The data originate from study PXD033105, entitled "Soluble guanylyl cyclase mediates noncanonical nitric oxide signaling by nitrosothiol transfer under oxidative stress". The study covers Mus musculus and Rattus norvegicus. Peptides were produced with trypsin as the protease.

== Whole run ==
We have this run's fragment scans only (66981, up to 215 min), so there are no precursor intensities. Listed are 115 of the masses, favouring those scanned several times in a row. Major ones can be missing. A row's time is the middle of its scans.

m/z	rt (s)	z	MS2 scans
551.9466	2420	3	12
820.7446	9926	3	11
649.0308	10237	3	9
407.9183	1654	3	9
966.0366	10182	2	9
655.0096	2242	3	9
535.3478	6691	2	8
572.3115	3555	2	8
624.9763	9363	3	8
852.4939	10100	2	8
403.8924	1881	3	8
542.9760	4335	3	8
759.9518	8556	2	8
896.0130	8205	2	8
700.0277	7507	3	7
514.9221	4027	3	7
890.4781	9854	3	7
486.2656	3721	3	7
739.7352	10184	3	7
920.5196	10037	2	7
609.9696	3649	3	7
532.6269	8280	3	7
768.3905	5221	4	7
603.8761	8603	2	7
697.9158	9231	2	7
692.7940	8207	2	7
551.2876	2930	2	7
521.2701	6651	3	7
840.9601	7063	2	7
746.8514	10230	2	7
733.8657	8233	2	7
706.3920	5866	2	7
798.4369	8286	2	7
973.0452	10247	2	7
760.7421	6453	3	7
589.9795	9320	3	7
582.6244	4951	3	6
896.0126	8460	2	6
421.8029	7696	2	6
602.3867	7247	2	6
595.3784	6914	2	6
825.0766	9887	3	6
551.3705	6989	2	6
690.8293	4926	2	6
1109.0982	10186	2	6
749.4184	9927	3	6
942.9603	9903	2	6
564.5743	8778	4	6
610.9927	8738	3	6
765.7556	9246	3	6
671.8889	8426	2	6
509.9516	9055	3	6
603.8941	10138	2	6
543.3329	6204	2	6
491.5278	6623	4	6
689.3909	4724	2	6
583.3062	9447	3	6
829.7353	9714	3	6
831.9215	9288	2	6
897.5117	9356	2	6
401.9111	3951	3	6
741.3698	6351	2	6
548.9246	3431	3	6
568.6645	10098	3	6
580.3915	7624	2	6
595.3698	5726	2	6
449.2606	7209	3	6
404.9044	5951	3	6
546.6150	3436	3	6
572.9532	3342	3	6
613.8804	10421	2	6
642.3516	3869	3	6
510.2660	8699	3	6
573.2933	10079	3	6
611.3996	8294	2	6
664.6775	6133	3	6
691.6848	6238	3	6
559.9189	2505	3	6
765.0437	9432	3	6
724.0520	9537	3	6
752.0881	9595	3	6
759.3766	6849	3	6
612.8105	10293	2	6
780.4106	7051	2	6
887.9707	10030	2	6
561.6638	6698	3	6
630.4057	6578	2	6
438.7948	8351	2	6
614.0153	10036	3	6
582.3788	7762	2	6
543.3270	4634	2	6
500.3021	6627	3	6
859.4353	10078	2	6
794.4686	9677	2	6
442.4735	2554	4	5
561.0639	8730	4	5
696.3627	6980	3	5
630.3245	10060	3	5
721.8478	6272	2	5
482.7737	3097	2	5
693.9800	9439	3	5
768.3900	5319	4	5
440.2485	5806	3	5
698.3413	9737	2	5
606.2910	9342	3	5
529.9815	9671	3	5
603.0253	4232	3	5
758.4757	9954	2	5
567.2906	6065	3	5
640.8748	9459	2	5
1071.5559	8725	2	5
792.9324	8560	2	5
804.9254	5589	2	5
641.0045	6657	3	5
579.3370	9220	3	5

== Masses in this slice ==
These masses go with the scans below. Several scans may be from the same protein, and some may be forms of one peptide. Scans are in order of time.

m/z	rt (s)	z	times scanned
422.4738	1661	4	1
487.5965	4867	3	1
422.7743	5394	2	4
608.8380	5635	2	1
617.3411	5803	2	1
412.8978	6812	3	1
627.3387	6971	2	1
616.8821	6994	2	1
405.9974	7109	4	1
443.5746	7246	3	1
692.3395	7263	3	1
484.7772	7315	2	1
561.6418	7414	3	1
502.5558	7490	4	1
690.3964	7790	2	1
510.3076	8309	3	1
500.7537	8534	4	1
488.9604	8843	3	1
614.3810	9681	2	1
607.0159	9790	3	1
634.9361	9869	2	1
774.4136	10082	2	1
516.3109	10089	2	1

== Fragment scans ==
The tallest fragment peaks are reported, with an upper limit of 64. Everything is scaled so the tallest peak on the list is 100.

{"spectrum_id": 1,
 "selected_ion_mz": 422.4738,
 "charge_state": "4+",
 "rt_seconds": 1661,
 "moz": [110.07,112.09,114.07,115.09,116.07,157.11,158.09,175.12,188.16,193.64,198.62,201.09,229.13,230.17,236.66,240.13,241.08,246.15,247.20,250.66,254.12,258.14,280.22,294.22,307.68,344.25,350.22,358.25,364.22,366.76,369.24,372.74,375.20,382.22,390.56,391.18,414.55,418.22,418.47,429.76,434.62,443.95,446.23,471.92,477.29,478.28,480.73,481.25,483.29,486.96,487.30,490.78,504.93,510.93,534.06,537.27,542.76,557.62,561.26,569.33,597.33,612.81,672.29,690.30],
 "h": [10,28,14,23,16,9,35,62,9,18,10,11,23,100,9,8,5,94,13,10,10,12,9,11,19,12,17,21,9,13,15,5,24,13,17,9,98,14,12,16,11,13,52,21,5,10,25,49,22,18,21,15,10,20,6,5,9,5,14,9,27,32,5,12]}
Ion assignments:
m/z 175.12: y1
m/z 246.15: y2
m/z 375.20: y3
m/z 446.23: y4
m/z 561.26: y5
m/z 690.30: y6
m/z 480.73: y8²⁺
m/z 537.27: y9²⁺
m/z 193.64: b1²⁺
m/z 250.66: b2²⁺
m/z 307.68: b3²⁺
m/z 364.22: b4²⁺
m/z 414.55: b8³⁺
m/z 481.25: b10³⁺
m/z 504.93: b11³⁺
m/z 157.11: y1-H2O
m/z 158.09: y1-NH3
m/z 229.13: y2-NH3
m/z 672.29: y6-H2O
m/z 483.29: b2-NH3
m/z 597.33: b3-NH3
m/z 490.78: b6-NH3²⁺
m/z 612.81: b8-NH3²⁺
m/z 418.22: prec-NH3⁴⁺
m/z 201.09: int(AE)
m/z 112.09: immonium R-NH3
m/z 230.17: cleaved tag
m/z 418.47: prec-NH3⁴⁺+i
Call: (tmt)-RNNLNREDAEAR, probability 0.99
Source protein: Dephospho-CoA kinase domain-containing protein (Dcakd, Q8BHC4, Mus musculus)

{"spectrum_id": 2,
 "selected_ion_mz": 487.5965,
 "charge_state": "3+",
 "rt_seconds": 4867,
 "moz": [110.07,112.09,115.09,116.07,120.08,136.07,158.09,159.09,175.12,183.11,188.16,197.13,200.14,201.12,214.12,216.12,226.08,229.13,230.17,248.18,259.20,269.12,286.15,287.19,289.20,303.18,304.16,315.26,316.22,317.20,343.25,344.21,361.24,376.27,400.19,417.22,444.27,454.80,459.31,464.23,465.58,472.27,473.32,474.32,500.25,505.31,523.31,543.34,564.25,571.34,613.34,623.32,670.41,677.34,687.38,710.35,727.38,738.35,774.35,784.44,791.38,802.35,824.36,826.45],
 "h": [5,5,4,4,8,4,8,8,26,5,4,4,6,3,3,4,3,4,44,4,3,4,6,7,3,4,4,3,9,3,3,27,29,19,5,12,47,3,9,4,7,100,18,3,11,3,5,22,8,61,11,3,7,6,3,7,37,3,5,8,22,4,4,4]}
Ion assignments:
m/z 175.12: y1
m/z 303.18: y2
m/z 417.22: y3
m/z 564.25: y4
m/z 677.34: y5
m/z 791.38: y6
m/z 287.19: b1
m/z 344.21: b2
m/z 472.27: b3
m/z 571.34: b4
m/z 670.41: b5
m/z 784.44: b6
m/z 158.09: y1-NH3
m/z 286.15: y2-NH3
m/z 400.19: y3-NH3
m/z 500.25: y4-CH4SO
m/z 613.34: y5-CH4SO
m/z 727.38: y6-CH4SO
m/z 774.35: y6-NH3
m/z 826.45: y7-CH4SO
m/z 259.20: a1
m/z 316.22: a2
m/z 444.27: a3
m/z 543.34: a4
m/z 214.12: int(VN)
m/z 112.09: immonium R-NH3
m/z 230.17: cleaved tag
Call: (tmt)-GGQVVNLM(ox)NQR, probability 0.99
Source protein: AP2-associated protein kinase 1 (Aak1, P0C1X8, Rattus norvegicus)

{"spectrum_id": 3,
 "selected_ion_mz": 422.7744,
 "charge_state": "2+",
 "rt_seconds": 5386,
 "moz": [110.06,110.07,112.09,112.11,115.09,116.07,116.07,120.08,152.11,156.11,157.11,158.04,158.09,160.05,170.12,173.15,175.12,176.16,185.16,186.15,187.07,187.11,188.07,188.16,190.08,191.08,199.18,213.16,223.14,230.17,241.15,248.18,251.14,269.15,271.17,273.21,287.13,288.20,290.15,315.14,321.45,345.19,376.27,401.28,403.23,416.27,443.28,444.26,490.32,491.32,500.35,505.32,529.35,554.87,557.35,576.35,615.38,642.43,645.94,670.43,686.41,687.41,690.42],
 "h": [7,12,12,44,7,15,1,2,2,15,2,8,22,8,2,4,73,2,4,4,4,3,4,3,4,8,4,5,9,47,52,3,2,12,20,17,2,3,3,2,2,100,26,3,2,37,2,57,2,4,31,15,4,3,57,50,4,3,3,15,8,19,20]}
Ion assignments: nothing assigned
Call: none found

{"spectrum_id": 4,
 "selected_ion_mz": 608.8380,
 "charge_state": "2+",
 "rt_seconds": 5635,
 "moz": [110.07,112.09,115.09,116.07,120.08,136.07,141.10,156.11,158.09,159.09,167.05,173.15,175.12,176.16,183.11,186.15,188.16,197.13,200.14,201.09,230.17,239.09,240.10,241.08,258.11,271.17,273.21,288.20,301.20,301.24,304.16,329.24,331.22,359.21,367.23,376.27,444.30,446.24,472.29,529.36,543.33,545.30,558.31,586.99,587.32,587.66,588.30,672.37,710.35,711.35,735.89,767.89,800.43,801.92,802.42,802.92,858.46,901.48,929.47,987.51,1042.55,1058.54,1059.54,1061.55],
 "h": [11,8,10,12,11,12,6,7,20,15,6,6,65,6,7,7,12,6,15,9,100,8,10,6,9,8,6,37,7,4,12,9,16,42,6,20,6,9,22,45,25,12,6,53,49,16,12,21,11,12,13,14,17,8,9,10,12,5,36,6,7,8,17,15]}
Ion assignments:
m/z 175.12: y1
m/z 288.20: y2
m/z 545.30: y4
m/z 858.46: y7
m/z 359.21: b1
m/z 472.29: b2
m/z 543.33: b3
m/z 672.37: b4
m/z 800.43: b5
m/z 929.47: b6
m/z 1042.55: b7
m/z 158.09: y1-NH3
m/z 271.17: y2-NH3
m/z 331.22: a1
m/z 444.30: a2
m/z 901.48: a6
m/z 112.09: immonium R-NH3
m/z 230.17: cleaved tag
Call: (tmt)-ELAEQELR, probability 0.99
Source protein: Ankyrin repeat domain 13a (Ankrd13a, A0A8I5ZL63, Rattus norvegicus)

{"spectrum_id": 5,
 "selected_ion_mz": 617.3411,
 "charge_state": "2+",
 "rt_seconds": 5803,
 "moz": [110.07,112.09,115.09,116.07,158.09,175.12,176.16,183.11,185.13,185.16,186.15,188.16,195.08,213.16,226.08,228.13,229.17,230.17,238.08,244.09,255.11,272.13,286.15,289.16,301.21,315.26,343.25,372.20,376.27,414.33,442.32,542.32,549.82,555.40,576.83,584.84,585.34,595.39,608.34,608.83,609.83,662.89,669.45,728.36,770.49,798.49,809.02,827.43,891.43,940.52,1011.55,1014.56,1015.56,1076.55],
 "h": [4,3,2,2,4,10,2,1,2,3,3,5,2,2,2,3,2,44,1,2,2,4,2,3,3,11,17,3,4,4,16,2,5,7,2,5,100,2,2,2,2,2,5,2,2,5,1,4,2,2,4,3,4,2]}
Ion assignments:
m/z 175.12: y1
m/z 289.16: y2
m/z 891.43: y7
m/z 343.25: b1
m/z 442.32: b2
m/z 555.40: b3
m/z 669.45: b4
m/z 798.49: b5
m/z 158.09: y1-NH3
m/z 272.13: y2-NH3
m/z 372.20: y3-CH4SO
m/z 728.36: y6-CH4SO
m/z 827.43: y7-CH4SO
m/z 315.26: a1
m/z 414.33: a2
m/z 770.49: a5
m/z 585.34: prec-CH4SO²⁺
m/z 608.34: prec-H2O²⁺
m/z 608.83: prec-NH3²⁺
m/z 112.09: immonium R-NH3
m/z 230.17: cleaved tag
Call: (tmt)-LVLNEM(ox)NR, probability 0.99
Source protein: Dipeptidase 1 (Dpep1, P31430, Rattus norvegicus)

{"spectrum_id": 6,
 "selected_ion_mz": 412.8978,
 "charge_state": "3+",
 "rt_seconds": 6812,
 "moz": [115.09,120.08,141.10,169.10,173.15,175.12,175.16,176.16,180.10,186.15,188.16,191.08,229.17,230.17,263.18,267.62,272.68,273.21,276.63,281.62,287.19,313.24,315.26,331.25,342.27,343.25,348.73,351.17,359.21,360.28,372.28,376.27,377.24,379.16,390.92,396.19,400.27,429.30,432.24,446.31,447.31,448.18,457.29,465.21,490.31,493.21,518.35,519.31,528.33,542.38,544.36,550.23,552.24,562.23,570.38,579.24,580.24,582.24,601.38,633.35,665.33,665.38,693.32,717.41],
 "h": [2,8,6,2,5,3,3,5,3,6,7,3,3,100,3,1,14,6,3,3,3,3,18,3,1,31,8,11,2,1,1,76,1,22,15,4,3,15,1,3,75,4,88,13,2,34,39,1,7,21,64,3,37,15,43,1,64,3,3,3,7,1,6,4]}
Ion assignments:
m/z 376.27: y1
m/z 447.31: y2
m/z 544.36: y3
m/z 272.68: y3²⁺
m/z 379.16: b1
m/z 493.21: b2
m/z 580.24: b3
m/z 693.32: b4
m/z 429.30: y2-H2O
m/z 562.23: b3-H2O
m/z 351.17: a1
m/z 465.21: a2
m/z 552.24: a3
m/z 665.33: a4
m/z 141.10: int(PA-CO)
m/z 169.10: int(PA)
m/z 230.17: cleaved tag
Call: (tmt)-C(mmts)NSLPAK(tmt), probability 0.99
Source protein: Vacuolar protein sorting-associated protein 29 (Vps29, B2RZ78, Rattus norvegicus)

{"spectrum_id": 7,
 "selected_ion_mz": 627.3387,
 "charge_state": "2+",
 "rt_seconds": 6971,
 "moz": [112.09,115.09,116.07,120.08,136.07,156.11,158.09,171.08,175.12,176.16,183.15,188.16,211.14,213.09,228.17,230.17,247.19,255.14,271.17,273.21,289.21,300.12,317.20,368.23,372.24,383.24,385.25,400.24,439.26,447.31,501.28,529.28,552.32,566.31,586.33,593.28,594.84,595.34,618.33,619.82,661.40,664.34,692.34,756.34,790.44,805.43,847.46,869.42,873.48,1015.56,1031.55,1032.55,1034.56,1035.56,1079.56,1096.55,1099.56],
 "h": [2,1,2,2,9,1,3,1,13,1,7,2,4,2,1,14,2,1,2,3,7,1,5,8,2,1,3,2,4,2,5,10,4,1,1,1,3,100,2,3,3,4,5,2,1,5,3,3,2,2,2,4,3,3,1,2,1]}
Ion assignments:
m/z 175.12: y1
m/z 385.25: y3
m/z 661.40: y5
m/z 790.44: y6
m/z 317.20: b1
m/z 593.28: b3
m/z 756.34: b4
m/z 869.42: b5
m/z 1079.56: b7
m/z 158.09: y1-NH3
m/z 271.17: y2-NH3
m/z 368.23: y3-NH3
m/z 873.48: y7-CH4SO
m/z 400.24: b2-CH4SO
m/z 529.28: b3-CH4SO
m/z 692.34: b4-CH4SO
m/z 805.43: b5-CH4SO
m/z 1015.56: b7-CH4SO
m/z 289.21: a1
m/z 595.34: prec-CH4SO²⁺
m/z 618.33: prec-H2O²⁺
m/z 112.09: immonium R-NH3
m/z 136.07: immonium Y
m/z 230.17: cleaved tag
Call: (tmt)-SM(ox)EYLPLR, probability 0.99
Source protein: Dephospho-CoA kinase domain-containing protein (Dcakd, Q8BHC4, Mus musculus)

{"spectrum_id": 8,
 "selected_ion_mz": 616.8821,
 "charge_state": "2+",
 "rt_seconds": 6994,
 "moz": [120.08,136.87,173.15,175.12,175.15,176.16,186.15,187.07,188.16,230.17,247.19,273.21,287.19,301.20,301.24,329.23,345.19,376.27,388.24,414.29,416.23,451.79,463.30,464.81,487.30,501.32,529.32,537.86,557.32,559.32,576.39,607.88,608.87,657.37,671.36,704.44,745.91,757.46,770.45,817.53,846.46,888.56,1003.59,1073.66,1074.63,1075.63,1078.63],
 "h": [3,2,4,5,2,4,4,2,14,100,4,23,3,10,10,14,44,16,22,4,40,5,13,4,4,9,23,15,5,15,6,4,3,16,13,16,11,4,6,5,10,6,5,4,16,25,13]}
Ion assignments:
m/z 376.27: y1
m/z 463.30: y2
m/z 576.39: y3
m/z 704.44: y4
m/z 817.53: y5
m/z 888.56: y6
m/z 345.19: b1
m/z 416.23: b2
m/z 529.32: b3
m/z 657.37: b4
m/z 770.45: b5
m/z 388.24: a2
m/z 501.32: a3
m/z 607.88: prec-H2O²⁺
m/z 230.17: cleaved tag
Call: (tmt)-DALQLSK(tmt), probability 0.99
Source protein: Dipeptidase 1 (Dpep1, P31430, Rattus norvegicus)

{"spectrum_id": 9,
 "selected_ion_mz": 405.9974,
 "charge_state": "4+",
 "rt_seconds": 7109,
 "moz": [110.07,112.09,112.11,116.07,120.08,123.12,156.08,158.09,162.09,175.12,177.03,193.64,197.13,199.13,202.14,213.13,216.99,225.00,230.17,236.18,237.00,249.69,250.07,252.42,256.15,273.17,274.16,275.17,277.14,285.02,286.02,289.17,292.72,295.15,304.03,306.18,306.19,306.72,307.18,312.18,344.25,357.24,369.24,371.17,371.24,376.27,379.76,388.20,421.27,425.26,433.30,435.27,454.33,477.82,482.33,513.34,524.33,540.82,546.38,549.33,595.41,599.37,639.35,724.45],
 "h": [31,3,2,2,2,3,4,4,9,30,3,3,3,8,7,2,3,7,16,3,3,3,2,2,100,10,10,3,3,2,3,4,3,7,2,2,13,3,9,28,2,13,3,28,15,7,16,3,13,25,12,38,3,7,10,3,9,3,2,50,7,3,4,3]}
Ion assignments:
m/z 175.12: y1
m/z 312.18: y2
m/z 425.26: y3
m/z 213.13: y3²⁺
m/z 524.33: y4
m/z 639.35: y5
m/z 193.64: b1²⁺
m/z 306.72: b3²⁺
m/z 371.24: b4²⁺
m/z 435.27: b5²⁺
m/z 549.33: b7²⁺
m/z 158.09: y1-NH3
m/z 295.15: y2-NH3
m/z 482.33: b2-NH3
m/z 595.41: b3-NH3
m/z 724.45: b4-NH3
m/z 540.82: b7-NH3²⁺
m/z 110.07: immonium H
m/z 112.09: immonium R-NH3
m/z 230.17: cleaved tag
Call: (tmt)-RILEQIDVIHR, probability 0.99
Source protein: Dipeptidase 1 (Dpep1, P31430, Rattus norvegicus)

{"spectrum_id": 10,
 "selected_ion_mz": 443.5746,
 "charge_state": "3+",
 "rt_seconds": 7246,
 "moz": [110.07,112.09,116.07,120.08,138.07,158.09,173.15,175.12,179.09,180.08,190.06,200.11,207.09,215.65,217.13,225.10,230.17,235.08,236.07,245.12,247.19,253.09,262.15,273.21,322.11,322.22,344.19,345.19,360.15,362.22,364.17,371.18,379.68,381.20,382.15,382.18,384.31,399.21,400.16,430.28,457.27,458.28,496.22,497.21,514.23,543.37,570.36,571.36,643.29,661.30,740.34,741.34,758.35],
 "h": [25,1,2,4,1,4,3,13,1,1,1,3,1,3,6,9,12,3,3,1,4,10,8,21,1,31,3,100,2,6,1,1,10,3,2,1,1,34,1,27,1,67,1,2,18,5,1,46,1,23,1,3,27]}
Ion assignments:
m/z 175.12: y1
m/z 262.15: y2
m/z 399.21: y3
m/z 200.11: y3²⁺
m/z 514.23: y4
m/z 661.30: y5
m/z 758.35: y6
m/z 379.68: y6²⁺
m/z 345.19: b1
m/z 458.28: b2
m/z 571.36: b3
m/z 158.09: y1-NH3
m/z 245.12: y2-NH3
m/z 381.20: y3-H2O
m/z 382.18: y3-NH3
m/z 496.22: y4-H2O
m/z 497.21: y4-NH3
m/z 643.29: y5-H2O
m/z 740.34: y6-H2O
m/z 430.28: a2
m/z 543.37: a3
m/z 207.09: int(HS-H2O)
m/z 225.10: int(HS)
m/z 253.09: int(DH)
m/z 360.15: int(PFD)
m/z 400.16: int(FDH)
m/z 110.07: immonium H
m/z 112.09: immonium R-NH3
m/z 120.08: immonium F
m/z 230.17: cleaved tag
Call: (tmt)-DILPFDHSR, probability 0.99
Source protein: Tyrosine-protein phosphatase non-receptor type 12 (Ptpn12, P35831, Mus musculus)

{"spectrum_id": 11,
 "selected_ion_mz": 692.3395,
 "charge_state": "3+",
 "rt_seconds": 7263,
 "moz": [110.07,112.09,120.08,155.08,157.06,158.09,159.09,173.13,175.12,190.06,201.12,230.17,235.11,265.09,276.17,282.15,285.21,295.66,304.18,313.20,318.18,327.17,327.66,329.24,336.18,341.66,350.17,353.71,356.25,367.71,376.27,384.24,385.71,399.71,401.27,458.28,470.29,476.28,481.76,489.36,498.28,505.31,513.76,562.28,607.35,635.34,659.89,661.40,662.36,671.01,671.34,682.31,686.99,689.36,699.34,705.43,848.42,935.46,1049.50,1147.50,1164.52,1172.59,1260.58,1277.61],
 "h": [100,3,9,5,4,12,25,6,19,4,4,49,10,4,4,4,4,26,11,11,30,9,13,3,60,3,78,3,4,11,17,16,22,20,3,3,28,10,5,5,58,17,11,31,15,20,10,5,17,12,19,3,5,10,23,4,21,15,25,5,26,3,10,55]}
Ion assignments:
m/z 175.12: y1
m/z 276.17: y2
m/z 476.28: y4
m/z 662.36: y5
m/z 848.42: y7
m/z 935.46: y8
m/z 1049.50: y9
m/z 1164.52: y10
m/z 1277.61: y11
m/z 562.28: b3
m/z 699.34: b4
m/z 350.17: b4²⁺
m/z 399.71: b5²⁺
m/z 513.76: b7²⁺
m/z 158.09: y1-NH3
m/z 1147.50: y10-NH3
m/z 1260.58: y11-NH3
m/z 384.24: b2-CH4SO
m/z 498.28: b3-CH4SO
m/z 635.34: b4-CH4SO
m/z 682.31: b4-NH3
m/z 341.66: b4-NH3²⁺
m/z 671.01: prec-CH4SO³⁺
m/z 173.13: int(SL-CO)
m/z 201.12: int(SL)
m/z 110.07: immonium H
m/z 112.09: immonium R-NH3
m/z 159.09: immonium W
m/z 230.17: cleaved tag
Call: (tmt)-M(ox)ANHVLDNSGEWSLTR, probability 0.99
Source protein: Dephospho-CoA kinase domain-containing protein (Dcakd, Q8BHC4, Mus musculus)

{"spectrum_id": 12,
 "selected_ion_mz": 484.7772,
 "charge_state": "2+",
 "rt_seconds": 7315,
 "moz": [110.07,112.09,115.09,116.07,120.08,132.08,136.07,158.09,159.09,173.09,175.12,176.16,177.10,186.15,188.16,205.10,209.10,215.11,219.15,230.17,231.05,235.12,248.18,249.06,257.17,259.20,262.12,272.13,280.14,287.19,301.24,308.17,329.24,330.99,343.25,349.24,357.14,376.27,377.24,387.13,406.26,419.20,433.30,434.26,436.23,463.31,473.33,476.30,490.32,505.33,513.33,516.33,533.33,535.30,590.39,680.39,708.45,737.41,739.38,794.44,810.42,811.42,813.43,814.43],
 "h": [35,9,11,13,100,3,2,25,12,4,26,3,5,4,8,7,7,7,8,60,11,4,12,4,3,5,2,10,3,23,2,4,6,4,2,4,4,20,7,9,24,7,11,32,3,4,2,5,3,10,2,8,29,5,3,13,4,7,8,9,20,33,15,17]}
Ion assignments:
m/z 175.12: y1
m/z 436.23: y4
m/z 535.30: y5
m/z 287.19: b1
m/z 434.26: b2
m/z 533.33: b3
m/z 680.39: b4
m/z 737.41: b5
m/z 794.44: b6
m/z 158.09: y1-NH3
m/z 215.11: y2-NH3
m/z 272.13: y3-NH3
m/z 419.20: y4-NH3
m/z 259.20: a1
m/z 406.26: a2
m/z 505.33: a3
m/z 177.10: int(FG-CO)
m/z 205.10: int(FG)
m/z 262.12: int(FGG)
m/z 112.09: immonium R-NH3
m/z 120.08: immonium F
m/z 230.17: cleaved tag
Call: (tmt)-GFVFGGR, probability 0.99
Source protein: Kelch domain-containing protein 2 (Klhdc2, Q3KRE6, Rattus norvegicus)

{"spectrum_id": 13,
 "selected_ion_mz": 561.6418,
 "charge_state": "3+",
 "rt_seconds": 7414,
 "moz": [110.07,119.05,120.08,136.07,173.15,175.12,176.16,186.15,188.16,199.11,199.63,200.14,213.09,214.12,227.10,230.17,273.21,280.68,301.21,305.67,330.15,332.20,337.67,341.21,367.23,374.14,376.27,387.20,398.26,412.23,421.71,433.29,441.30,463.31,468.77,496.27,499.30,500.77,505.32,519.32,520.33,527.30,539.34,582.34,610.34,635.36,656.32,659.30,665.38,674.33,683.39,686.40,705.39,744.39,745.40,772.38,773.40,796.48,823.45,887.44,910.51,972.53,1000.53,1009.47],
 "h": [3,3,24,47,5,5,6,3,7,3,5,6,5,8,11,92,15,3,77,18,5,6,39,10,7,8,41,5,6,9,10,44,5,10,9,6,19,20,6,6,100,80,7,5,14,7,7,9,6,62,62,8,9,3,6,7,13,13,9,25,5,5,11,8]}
Ion assignments:
m/z 376.27: y1
m/z 433.29: y2
m/z 520.33: y3
m/z 683.39: y4
m/z 796.48: y5
m/z 910.51: y6
m/z 301.21: b1
m/z 398.26: b2
m/z 527.30: b3
m/z 674.33: b4
m/z 773.40: b5
m/z 887.44: b6
m/z 1000.53: b7
m/z 665.38: y4-H2O
m/z 610.34: b4-CH4SO
m/z 656.32: b4-H2O
m/z 823.45: b6-CH4SO
m/z 273.21: a1
m/z 499.30: a3
m/z 745.40: a5
m/z 972.53: a7
m/z 199.11: int(PE-CO)
m/z 214.12: int(VN)
m/z 227.10: int(PE)
m/z 374.14: int(PEM(ox))
m/z 136.07: immonium Y
m/z 230.17: cleaved tag
Call: (tmt)-APEM(ox)VNLYSGK(tmt), probability 0.99
Source protein: AP2-associated protein kinase 1 (Aak1, P0C1X8, Rattus norvegicus)

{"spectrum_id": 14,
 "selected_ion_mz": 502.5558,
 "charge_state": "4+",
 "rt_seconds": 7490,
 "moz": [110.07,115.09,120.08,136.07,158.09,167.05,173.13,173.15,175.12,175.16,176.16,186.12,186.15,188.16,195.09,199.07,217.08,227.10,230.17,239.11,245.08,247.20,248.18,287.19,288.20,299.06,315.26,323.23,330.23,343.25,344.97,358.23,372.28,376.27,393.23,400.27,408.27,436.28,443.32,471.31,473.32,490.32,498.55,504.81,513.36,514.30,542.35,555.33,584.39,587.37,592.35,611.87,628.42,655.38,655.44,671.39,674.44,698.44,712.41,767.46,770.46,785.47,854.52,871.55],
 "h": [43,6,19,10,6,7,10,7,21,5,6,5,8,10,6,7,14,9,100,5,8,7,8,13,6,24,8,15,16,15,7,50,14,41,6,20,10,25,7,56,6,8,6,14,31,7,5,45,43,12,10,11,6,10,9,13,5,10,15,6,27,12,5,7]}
Ion assignments:
m/z 376.27: y1
m/z 323.23: y3²⁺
m/z 871.55: y5
m/z 436.28: y5²⁺
m/z 504.81: y6²⁺
m/z 555.33: y7²⁺
m/z 611.87: y8²⁺
m/z 712.41: y10²⁺
m/z 358.23: b1
m/z 471.31: b2
m/z 584.39: b3
m/z 698.44: b4
m/z 785.47: b5
m/z 854.52: y5-NH3
m/z 767.46: b5-H2O
m/z 330.23: a1
m/z 443.32: a2
m/z 227.10: int(PE)
m/z 239.11: int(TH)
m/z 110.07: immonium H
m/z 230.17: cleaved tag
Call: (tmt)-QLLNSITHPEIRK(tmt), probability 0.99
Source protein: Dephospho-CoA kinase domain-containing protein (Dcakd, Q8BHC4, Mus musculus)

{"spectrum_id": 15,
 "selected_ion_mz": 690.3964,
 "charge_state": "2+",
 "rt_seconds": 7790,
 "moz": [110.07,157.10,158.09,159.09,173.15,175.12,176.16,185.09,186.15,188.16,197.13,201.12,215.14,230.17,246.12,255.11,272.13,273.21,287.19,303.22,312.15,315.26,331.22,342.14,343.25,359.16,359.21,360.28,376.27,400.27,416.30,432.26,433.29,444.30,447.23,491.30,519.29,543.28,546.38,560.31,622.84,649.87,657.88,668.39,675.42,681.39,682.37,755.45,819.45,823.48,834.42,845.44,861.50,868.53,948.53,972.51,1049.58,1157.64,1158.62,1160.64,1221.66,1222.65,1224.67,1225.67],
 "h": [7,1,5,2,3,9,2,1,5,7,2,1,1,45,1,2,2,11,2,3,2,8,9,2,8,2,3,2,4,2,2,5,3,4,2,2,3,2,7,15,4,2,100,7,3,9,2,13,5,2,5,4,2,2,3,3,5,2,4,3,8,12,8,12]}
Ion assignments:
m/z 376.27: y1
m/z 433.29: y2
m/z 546.38: y3
m/z 675.42: y4
m/z 861.50: y5
m/z 948.53: y6
m/z 1049.58: y7
m/z 331.22: b1
m/z 432.26: b2
m/z 519.29: b3
m/z 834.42: b5
m/z 303.22: a1
m/z 491.30: a3
m/z 681.39: prec-H2O²⁺
m/z 159.09: immonium W
m/z 230.17: cleaved tag
Call: (tmt)-TTSWELGK(tmt), probability 0.99
Source protein: Alanyl-tRNA editing protein Aarsd1 (Aarsd1, Q5XI97, Rattus norvegicus)

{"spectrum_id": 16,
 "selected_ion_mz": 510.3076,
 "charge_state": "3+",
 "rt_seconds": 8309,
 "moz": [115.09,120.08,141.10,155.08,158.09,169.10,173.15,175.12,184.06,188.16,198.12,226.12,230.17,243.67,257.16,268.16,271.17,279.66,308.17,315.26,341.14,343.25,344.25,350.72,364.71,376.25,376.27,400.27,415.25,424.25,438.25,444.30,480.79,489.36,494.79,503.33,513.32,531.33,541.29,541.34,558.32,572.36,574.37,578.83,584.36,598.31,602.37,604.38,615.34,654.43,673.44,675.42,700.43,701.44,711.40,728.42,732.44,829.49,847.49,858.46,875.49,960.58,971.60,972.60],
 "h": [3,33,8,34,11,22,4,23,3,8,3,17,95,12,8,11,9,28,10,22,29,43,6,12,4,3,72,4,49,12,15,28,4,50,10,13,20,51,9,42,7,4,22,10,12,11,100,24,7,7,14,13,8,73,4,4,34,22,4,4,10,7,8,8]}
Ion assignments:
m/z 175.12: y1
m/z 541.34: y5
m/z 271.17: y5²⁺
m/z 654.43: y6
m/z 971.60: y9
m/z 558.32: b3
m/z 279.66: b3²⁺
m/z 615.34: b4
m/z 308.17: b4²⁺
m/z 728.42: b5
m/z 364.71: b5²⁺
m/z 875.49: b6
m/z 438.25: b6²⁺
m/z 494.79: b7²⁺
m/z 578.83: b9²⁺
m/z 158.09: y1-NH3
m/z 257.16: y2-NH3
m/z 541.29: b3-NH3
m/z 598.31: b4-NH3
m/z 711.40: b5-NH3
m/z 858.46: b6-NH3
m/z 700.43: a5
m/z 847.49: a6
m/z 268.16: int(PAV)
m/z 120.08: immonium F
m/z 230.17: cleaved tag
m/z 972.60: y9+i
Call: (tmt)-RGDGLFLPAVVR, probability 0.99
Source protein: Protein capicua homolog (Cic, Q924A2, Mus musculus)

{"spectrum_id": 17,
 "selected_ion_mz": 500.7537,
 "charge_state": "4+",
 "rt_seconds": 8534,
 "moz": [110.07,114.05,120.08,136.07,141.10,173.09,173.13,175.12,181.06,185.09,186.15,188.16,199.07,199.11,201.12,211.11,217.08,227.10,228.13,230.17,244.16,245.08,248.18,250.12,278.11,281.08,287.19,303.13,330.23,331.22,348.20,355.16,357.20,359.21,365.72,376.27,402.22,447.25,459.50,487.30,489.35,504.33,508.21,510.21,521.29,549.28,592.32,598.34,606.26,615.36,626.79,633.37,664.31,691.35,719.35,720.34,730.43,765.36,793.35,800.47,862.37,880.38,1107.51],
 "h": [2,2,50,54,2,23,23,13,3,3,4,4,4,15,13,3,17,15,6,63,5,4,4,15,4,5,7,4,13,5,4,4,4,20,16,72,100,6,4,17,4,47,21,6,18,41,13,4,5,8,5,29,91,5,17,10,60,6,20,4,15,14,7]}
Ion assignments:
m/z 376.27: y1
m/z 504.33: y2
m/z 633.37: y3
m/z 730.43: y4
m/z 365.72: y4²⁺
m/z 447.25: y5²⁺
m/z 287.19: b1
m/z 402.22: b2
m/z 549.28: b3
m/z 664.31: b4
m/z 793.35: b5
m/z 880.38: b6
m/z 1107.51: b8
m/z 487.30: y2-NH3
m/z 244.16: y2-NH3²⁺
m/z 615.36: y3-H2O
m/z 357.20: y4-NH3²⁺
m/z 862.37: b6-H2O
m/z 521.29: a3
m/z 765.36: a5
m/z 173.13: int(SL-CO)
m/z 199.07: int(ES-H2O)
m/z 199.11: int(PE-CO)
m/z 201.12: int(SL)
m/z 217.08: int(ES)
m/z 227.10: int(PE)
m/z 228.13: int(LN)
m/z 245.08: int(DE)
m/z 250.12: int(NY-CO)
m/z 278.11: int(NY)
m/z 355.16: int(PEQ)
m/z 120.08: immonium F
m/z 136.07: immonium Y
m/z 230.17: cleaved tag
Call: (tmt)-GDFDESLNYPEQK(tmt), probability 0.99
Source protein: Vacuolar protein sorting-associated protein 29 (Vps29, B2RZ78, Rattus norvegicus)

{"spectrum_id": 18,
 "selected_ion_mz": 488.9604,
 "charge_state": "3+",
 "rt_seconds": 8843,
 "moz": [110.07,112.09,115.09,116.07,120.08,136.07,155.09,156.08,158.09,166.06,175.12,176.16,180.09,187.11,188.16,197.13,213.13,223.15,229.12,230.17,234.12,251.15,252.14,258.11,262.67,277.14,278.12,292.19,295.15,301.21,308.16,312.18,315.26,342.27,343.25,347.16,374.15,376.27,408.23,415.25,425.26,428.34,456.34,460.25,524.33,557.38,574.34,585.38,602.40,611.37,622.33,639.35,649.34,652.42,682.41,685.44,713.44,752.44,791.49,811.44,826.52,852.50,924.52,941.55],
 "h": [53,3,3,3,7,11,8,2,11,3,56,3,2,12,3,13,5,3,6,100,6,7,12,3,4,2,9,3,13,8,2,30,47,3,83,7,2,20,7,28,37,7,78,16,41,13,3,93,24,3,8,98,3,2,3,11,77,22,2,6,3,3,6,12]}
Relative to scan 9, this peptide measures about 156.10 Da lighter. Recurring here: that scan's y1, y2, y3, y3²⁺, y4 and y5.
Ion assignments:
m/z 175.12: y1
m/z 312.18: y2
m/z 425.26: y3
m/z 213.13: y3²⁺
m/z 524.33: y4
m/z 262.67: y4²⁺
m/z 639.35: y5
m/z 752.44: y6
m/z 343.25: b1
m/z 456.34: b2
m/z 585.38: b3
m/z 713.44: b4
m/z 826.52: b5
m/z 941.55: b6
m/z 158.09: y1-NH3
m/z 295.15: y2-NH3
m/z 408.23: y3-NH3
m/z 622.33: y5-NH3
m/z 924.52: b6-NH3
m/z 315.26: a1
m/z 428.34: a2
m/z 557.38: a3
m/z 685.44: a4
m/z 223.15: int(IH-CO)
m/z 229.12: int(ID)
m/z 251.15: int(IH)
m/z 258.11: int(EQ)
m/z 110.07: immonium H
m/z 112.09: immonium R-NH3
m/z 230.17: cleaved tag
Call: (tmt)-ILEQIDVIHR, probability 0.99
Source protein: Dipeptidase 1 (Dpep1, P31430, Rattus norvegicus)

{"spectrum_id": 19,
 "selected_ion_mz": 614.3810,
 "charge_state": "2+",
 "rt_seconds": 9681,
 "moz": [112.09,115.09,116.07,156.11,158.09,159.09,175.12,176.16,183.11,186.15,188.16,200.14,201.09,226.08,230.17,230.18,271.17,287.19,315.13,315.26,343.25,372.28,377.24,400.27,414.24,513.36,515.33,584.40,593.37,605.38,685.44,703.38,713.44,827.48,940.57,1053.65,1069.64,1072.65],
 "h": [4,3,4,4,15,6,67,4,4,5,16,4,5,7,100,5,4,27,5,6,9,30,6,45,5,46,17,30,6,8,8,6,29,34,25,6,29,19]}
Ion assignments:
m/z 175.12: y1
m/z 515.33: y4
m/z 287.19: b1
m/z 400.27: b2
m/z 513.36: b3
m/z 584.40: b4
m/z 713.44: b5
m/z 827.48: b6
m/z 940.57: b7
m/z 1053.65: b8
m/z 158.09: y1-NH3
m/z 271.17: y2-NH3
m/z 372.28: a2
m/z 685.44: a5
m/z 605.38: prec-H2O²⁺
m/z 201.09: int(AE)
m/z 315.13: int(AEN)
m/z 112.09: immonium R-NH3
m/z 230.17: cleaved tag
Call: (tmt)-GLLAENLLR, probability 0.99
Source protein: Dipeptidase 1 (Dpep1, P31430, Rattus norvegicus)

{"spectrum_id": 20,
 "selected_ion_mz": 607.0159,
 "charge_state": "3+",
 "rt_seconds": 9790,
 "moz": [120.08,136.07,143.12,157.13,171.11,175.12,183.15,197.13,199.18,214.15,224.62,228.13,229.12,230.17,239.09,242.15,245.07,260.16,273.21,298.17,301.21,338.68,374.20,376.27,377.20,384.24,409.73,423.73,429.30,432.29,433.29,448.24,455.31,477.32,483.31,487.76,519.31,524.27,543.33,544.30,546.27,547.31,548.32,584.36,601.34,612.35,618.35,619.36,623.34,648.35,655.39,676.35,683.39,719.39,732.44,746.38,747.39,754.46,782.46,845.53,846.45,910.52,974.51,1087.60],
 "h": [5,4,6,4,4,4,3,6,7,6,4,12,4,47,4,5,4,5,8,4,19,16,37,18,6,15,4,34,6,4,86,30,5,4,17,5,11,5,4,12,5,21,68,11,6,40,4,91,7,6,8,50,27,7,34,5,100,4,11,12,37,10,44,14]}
Ion assignments:
m/z 376.27: y1
m/z 433.29: y2
m/z 548.32: y3
m/z 619.36: y4
m/z 732.44: y5
m/z 845.53: y6
m/z 301.21: b1
m/z 448.24: b2
m/z 547.31: b3
m/z 676.35: b4
m/z 747.39: b5
m/z 846.45: b6
m/z 974.51: b7
m/z 1087.60: b8
m/z 384.24: b2-CH4SO
m/z 483.31: b3-CH4SO
m/z 612.35: b4-CH4SO
m/z 683.39: b5-CH4SO
m/z 782.46: b6-CH4SO
m/z 910.52: b7-CH4SO
m/z 273.21: a1
m/z 519.31: a3
m/z 648.35: a4
m/z 719.39: a5
m/z 601.34: prec-NH3³⁺
m/z 143.12: int(AV-CO)
m/z 171.11: int(AV)
m/z 214.15: int(QL-CO)
m/z 228.13: int(VQ)
m/z 229.12: int(VE)
m/z 242.15: int(QL)
m/z 230.17: cleaved tag
Call: (tmt)-AM(ox)VEAVQLIADGK(tmt), probability 0.99
Source protein: Mitochondrial 10-formyltetrahydrofolate dehydrogenase (Aldh1l2, Q8K009, Mus musculus)

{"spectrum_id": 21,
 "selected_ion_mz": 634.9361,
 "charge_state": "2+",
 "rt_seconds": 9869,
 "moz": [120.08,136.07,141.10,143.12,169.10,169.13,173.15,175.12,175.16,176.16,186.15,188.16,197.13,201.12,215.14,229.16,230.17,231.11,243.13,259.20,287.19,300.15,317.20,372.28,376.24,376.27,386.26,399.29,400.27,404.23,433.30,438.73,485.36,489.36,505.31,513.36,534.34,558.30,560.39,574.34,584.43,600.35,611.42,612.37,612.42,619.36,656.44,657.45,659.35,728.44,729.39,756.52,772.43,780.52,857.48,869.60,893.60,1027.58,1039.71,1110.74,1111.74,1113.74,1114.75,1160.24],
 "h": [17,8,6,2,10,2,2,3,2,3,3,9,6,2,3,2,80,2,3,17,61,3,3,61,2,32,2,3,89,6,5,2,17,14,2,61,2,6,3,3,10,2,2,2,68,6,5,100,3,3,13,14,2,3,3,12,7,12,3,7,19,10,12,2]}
Ion assignments:
m/z 376.27: y1
m/z 489.36: y2
m/z 560.39: y3
m/z 657.45: y4
m/z 756.52: y5
m/z 869.60: y6
m/z 287.19: b1
m/z 400.27: b2
m/z 513.36: b3
m/z 612.42: b4
m/z 780.52: b6
m/z 893.60: b7
m/z 259.20: a1
m/z 372.28: a2
m/z 485.36: a3
m/z 584.43: a4
m/z 141.10: int(PA-CO)
m/z 169.10: int(PA)
m/z 169.13: int(VP-CO)
m/z 197.13: int(VP)
m/z 230.17: cleaved tag
Call: (tmt)-GLLVPALK(tmt), probability 0.95
Source protein: Son of sevenless homolog 1 (Sos1, Q62245, Mus musculus)
Probably mixed in: (tmt)-VNDTIQIDLETGK(tmt), charge 3, m/z 635.36; its peaks: y2 433.30, y3 534.34, b3 558.30, b4 659.35, b5 772.43

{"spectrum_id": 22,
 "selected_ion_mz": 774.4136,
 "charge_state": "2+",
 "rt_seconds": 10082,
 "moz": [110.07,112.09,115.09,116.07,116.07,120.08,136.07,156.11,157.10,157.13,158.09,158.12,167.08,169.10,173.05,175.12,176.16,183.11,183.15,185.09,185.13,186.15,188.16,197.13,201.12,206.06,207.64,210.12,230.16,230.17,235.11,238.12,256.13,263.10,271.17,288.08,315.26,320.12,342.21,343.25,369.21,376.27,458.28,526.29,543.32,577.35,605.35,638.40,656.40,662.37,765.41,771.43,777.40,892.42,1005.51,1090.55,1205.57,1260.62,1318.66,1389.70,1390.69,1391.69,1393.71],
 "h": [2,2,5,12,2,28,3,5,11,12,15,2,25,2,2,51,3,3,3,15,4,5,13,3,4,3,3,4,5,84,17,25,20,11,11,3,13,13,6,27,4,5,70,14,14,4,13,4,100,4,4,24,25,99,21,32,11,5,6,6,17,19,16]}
Ion assignments:
m/z 175.12: y1
m/z 543.32: y5
m/z 656.40: y6
m/z 771.43: y7
m/z 1090.55: y10
m/z 1205.57: y11
m/z 343.25: b1
m/z 458.28: b2
m/z 605.35: b3
m/z 662.37: b4
m/z 777.40: b5
m/z 892.42: b6
m/z 1005.51: b7
m/z 1260.62: b10
m/z 158.09: y1-NH3
m/z 271.17: y2-NH3
m/z 342.21: y3-NH3
m/z 526.29: y5-NH3
m/z 638.40: y6-H2O
m/z 315.26: a1
m/z 577.35: a3
m/z 765.41: prec-H2O²⁺
m/z 157.10: int(PS-CO)
m/z 157.13: int(AL-CO)
m/z 167.08: int(PS-H2O)
m/z 173.05: int(GD)
m/z 185.09: int(PS)
m/z 185.13: int(AL)
m/z 235.11: int(N(deam)F-CO)
m/z 238.12: int(PSA-H2O)
m/z 256.13: int(PSA)
m/z 263.10: int(N(deam)F)
m/z 288.08: int(GDD)
m/z 320.12: int(N(deam)FG)
m/z 369.21: int(IPSA)
m/z 112.09: immonium R-NH3
m/z 120.08: immonium F
m/z 230.17: cleaved tag
Call: (tmt)-LN(deam)FGDDIPSALR, probability 0.99
Source protein: E3 ubiquitin-protein ligase CHIP (Stub1, A6HD62, Rattus norvegicus)

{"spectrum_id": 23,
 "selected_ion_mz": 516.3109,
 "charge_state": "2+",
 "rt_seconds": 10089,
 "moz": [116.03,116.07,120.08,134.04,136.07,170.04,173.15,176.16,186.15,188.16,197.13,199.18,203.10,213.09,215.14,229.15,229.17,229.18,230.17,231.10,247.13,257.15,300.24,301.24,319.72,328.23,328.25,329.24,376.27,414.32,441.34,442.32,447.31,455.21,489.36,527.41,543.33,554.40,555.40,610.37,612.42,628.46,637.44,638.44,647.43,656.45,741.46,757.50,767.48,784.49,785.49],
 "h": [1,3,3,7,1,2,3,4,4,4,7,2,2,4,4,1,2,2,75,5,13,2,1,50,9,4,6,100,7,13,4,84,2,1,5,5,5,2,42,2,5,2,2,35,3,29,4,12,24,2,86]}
Ion assignments:
m/z 247.13: y2
m/z 656.45: b4
m/z 785.49: b5
m/z 638.44: b4-H2O
m/z 767.48: b5-H2O
m/z 628.46: a4
m/z 757.50: a5
m/z 230.17: cleaved tag
Call: (tmt)-LILSEVE, probability 0.35 or (tmt)-ILLSEVE, probability 0.35 or something unlisted, probability 0.30
Source protein: Olfactory receptor (Or4z4, D3ZSJ2, Rattus norvegicus), if the peptide is right

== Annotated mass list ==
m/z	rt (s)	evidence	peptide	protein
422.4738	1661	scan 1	(tmt)-RNNLNREDAEAR	Dcakd
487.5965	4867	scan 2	(tmt)-GGQVVNLM(ox)NQR	Aak1
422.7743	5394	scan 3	no label	-
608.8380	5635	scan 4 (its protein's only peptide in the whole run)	(tmt)-ELAEQELR	Ankrd13a (rests on one peptide)
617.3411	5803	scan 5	(tmt)-LVLNEM(ox)NR	Dpep1
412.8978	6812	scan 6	(tmt)-C(mmts)NSLPAK(tmt)	Vps29
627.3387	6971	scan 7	(tmt)-SM(ox)EYLPLR	Dcakd
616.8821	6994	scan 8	(tmt)-DALQLSK(tmt)	Dpep1
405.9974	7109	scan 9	(tmt)-RILEQIDVIHR	Dpep1
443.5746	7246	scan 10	(tmt)-DILPFDHSR	Ptpn12
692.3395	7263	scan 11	(tmt)-M(ox)ANHVLDNSGEWSLTR	Dcakd
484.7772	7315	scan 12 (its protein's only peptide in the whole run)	(tmt)-GFVFGGR	Klhdc2 (rests on one peptide)
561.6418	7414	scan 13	(tmt)-APEM(ox)VNLYSGK(tmt)	Aak1
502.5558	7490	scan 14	(tmt)-QLLNSITHPEIRK(tmt)	Dcakd
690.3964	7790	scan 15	(tmt)-TTSWELGK(tmt)	Aarsd1
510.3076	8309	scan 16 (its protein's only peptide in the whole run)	(tmt)-RGDGLFLPAVVR	Cic (rests on one peptide)
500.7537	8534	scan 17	(tmt)-GDFDESLNYPEQK(tmt)	Vps29
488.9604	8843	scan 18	(tmt)-ILEQIDVIHR	Dpep1
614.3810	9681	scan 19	(tmt)-GLLAENLLR	Dpep1
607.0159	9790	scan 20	(tmt)-AM(ox)VEAVQLIADGK(tmt)	Aldh1l2
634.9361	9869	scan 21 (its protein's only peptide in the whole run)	(tmt)-GLLVPALK(tmt)	Sos1 (rests on one peptide)
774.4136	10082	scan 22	(tmt)-LN(deam)FGDDIPSALR	Stub1
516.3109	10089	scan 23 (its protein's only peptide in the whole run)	(tmt)-LILSEVE (only a guess)	Or4z4, if the peptide is right (rests on one peptide)

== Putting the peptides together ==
- Scans 1, 7, 11 and 14: 4 peptides of Dephospho-CoA kinase domain-containing protein (Dcakd, Q8BHC4, Mus musculus). These scans cover residues 81-93, 147-158, 171-186 and 199-206 of its 231 residues.
- Scans 2 and 13: 2 peptides of AP2-associated protein kinase 1 (Aak1, P0C1X8, Rattus norvegicus). These scans cover residues 131-141 and 227-237 of its 962 residues.
- Scans 5, 8, 9, 18 and 19: 5 peptides of Dipeptidase 1 (Dpep1, P31430, Rattus norvegicus). These scans cover residues 97-107, 198-205, 222-228 and 340-348 of its 410 residues.
- Scans 6 and 17: 2 peptides of Vacuolar protein sorting-associated protein 29 (Vps29, B2RZ78, Rattus norvegicus). These scans cover residues 15-21 and 61-73 of its 182 residues.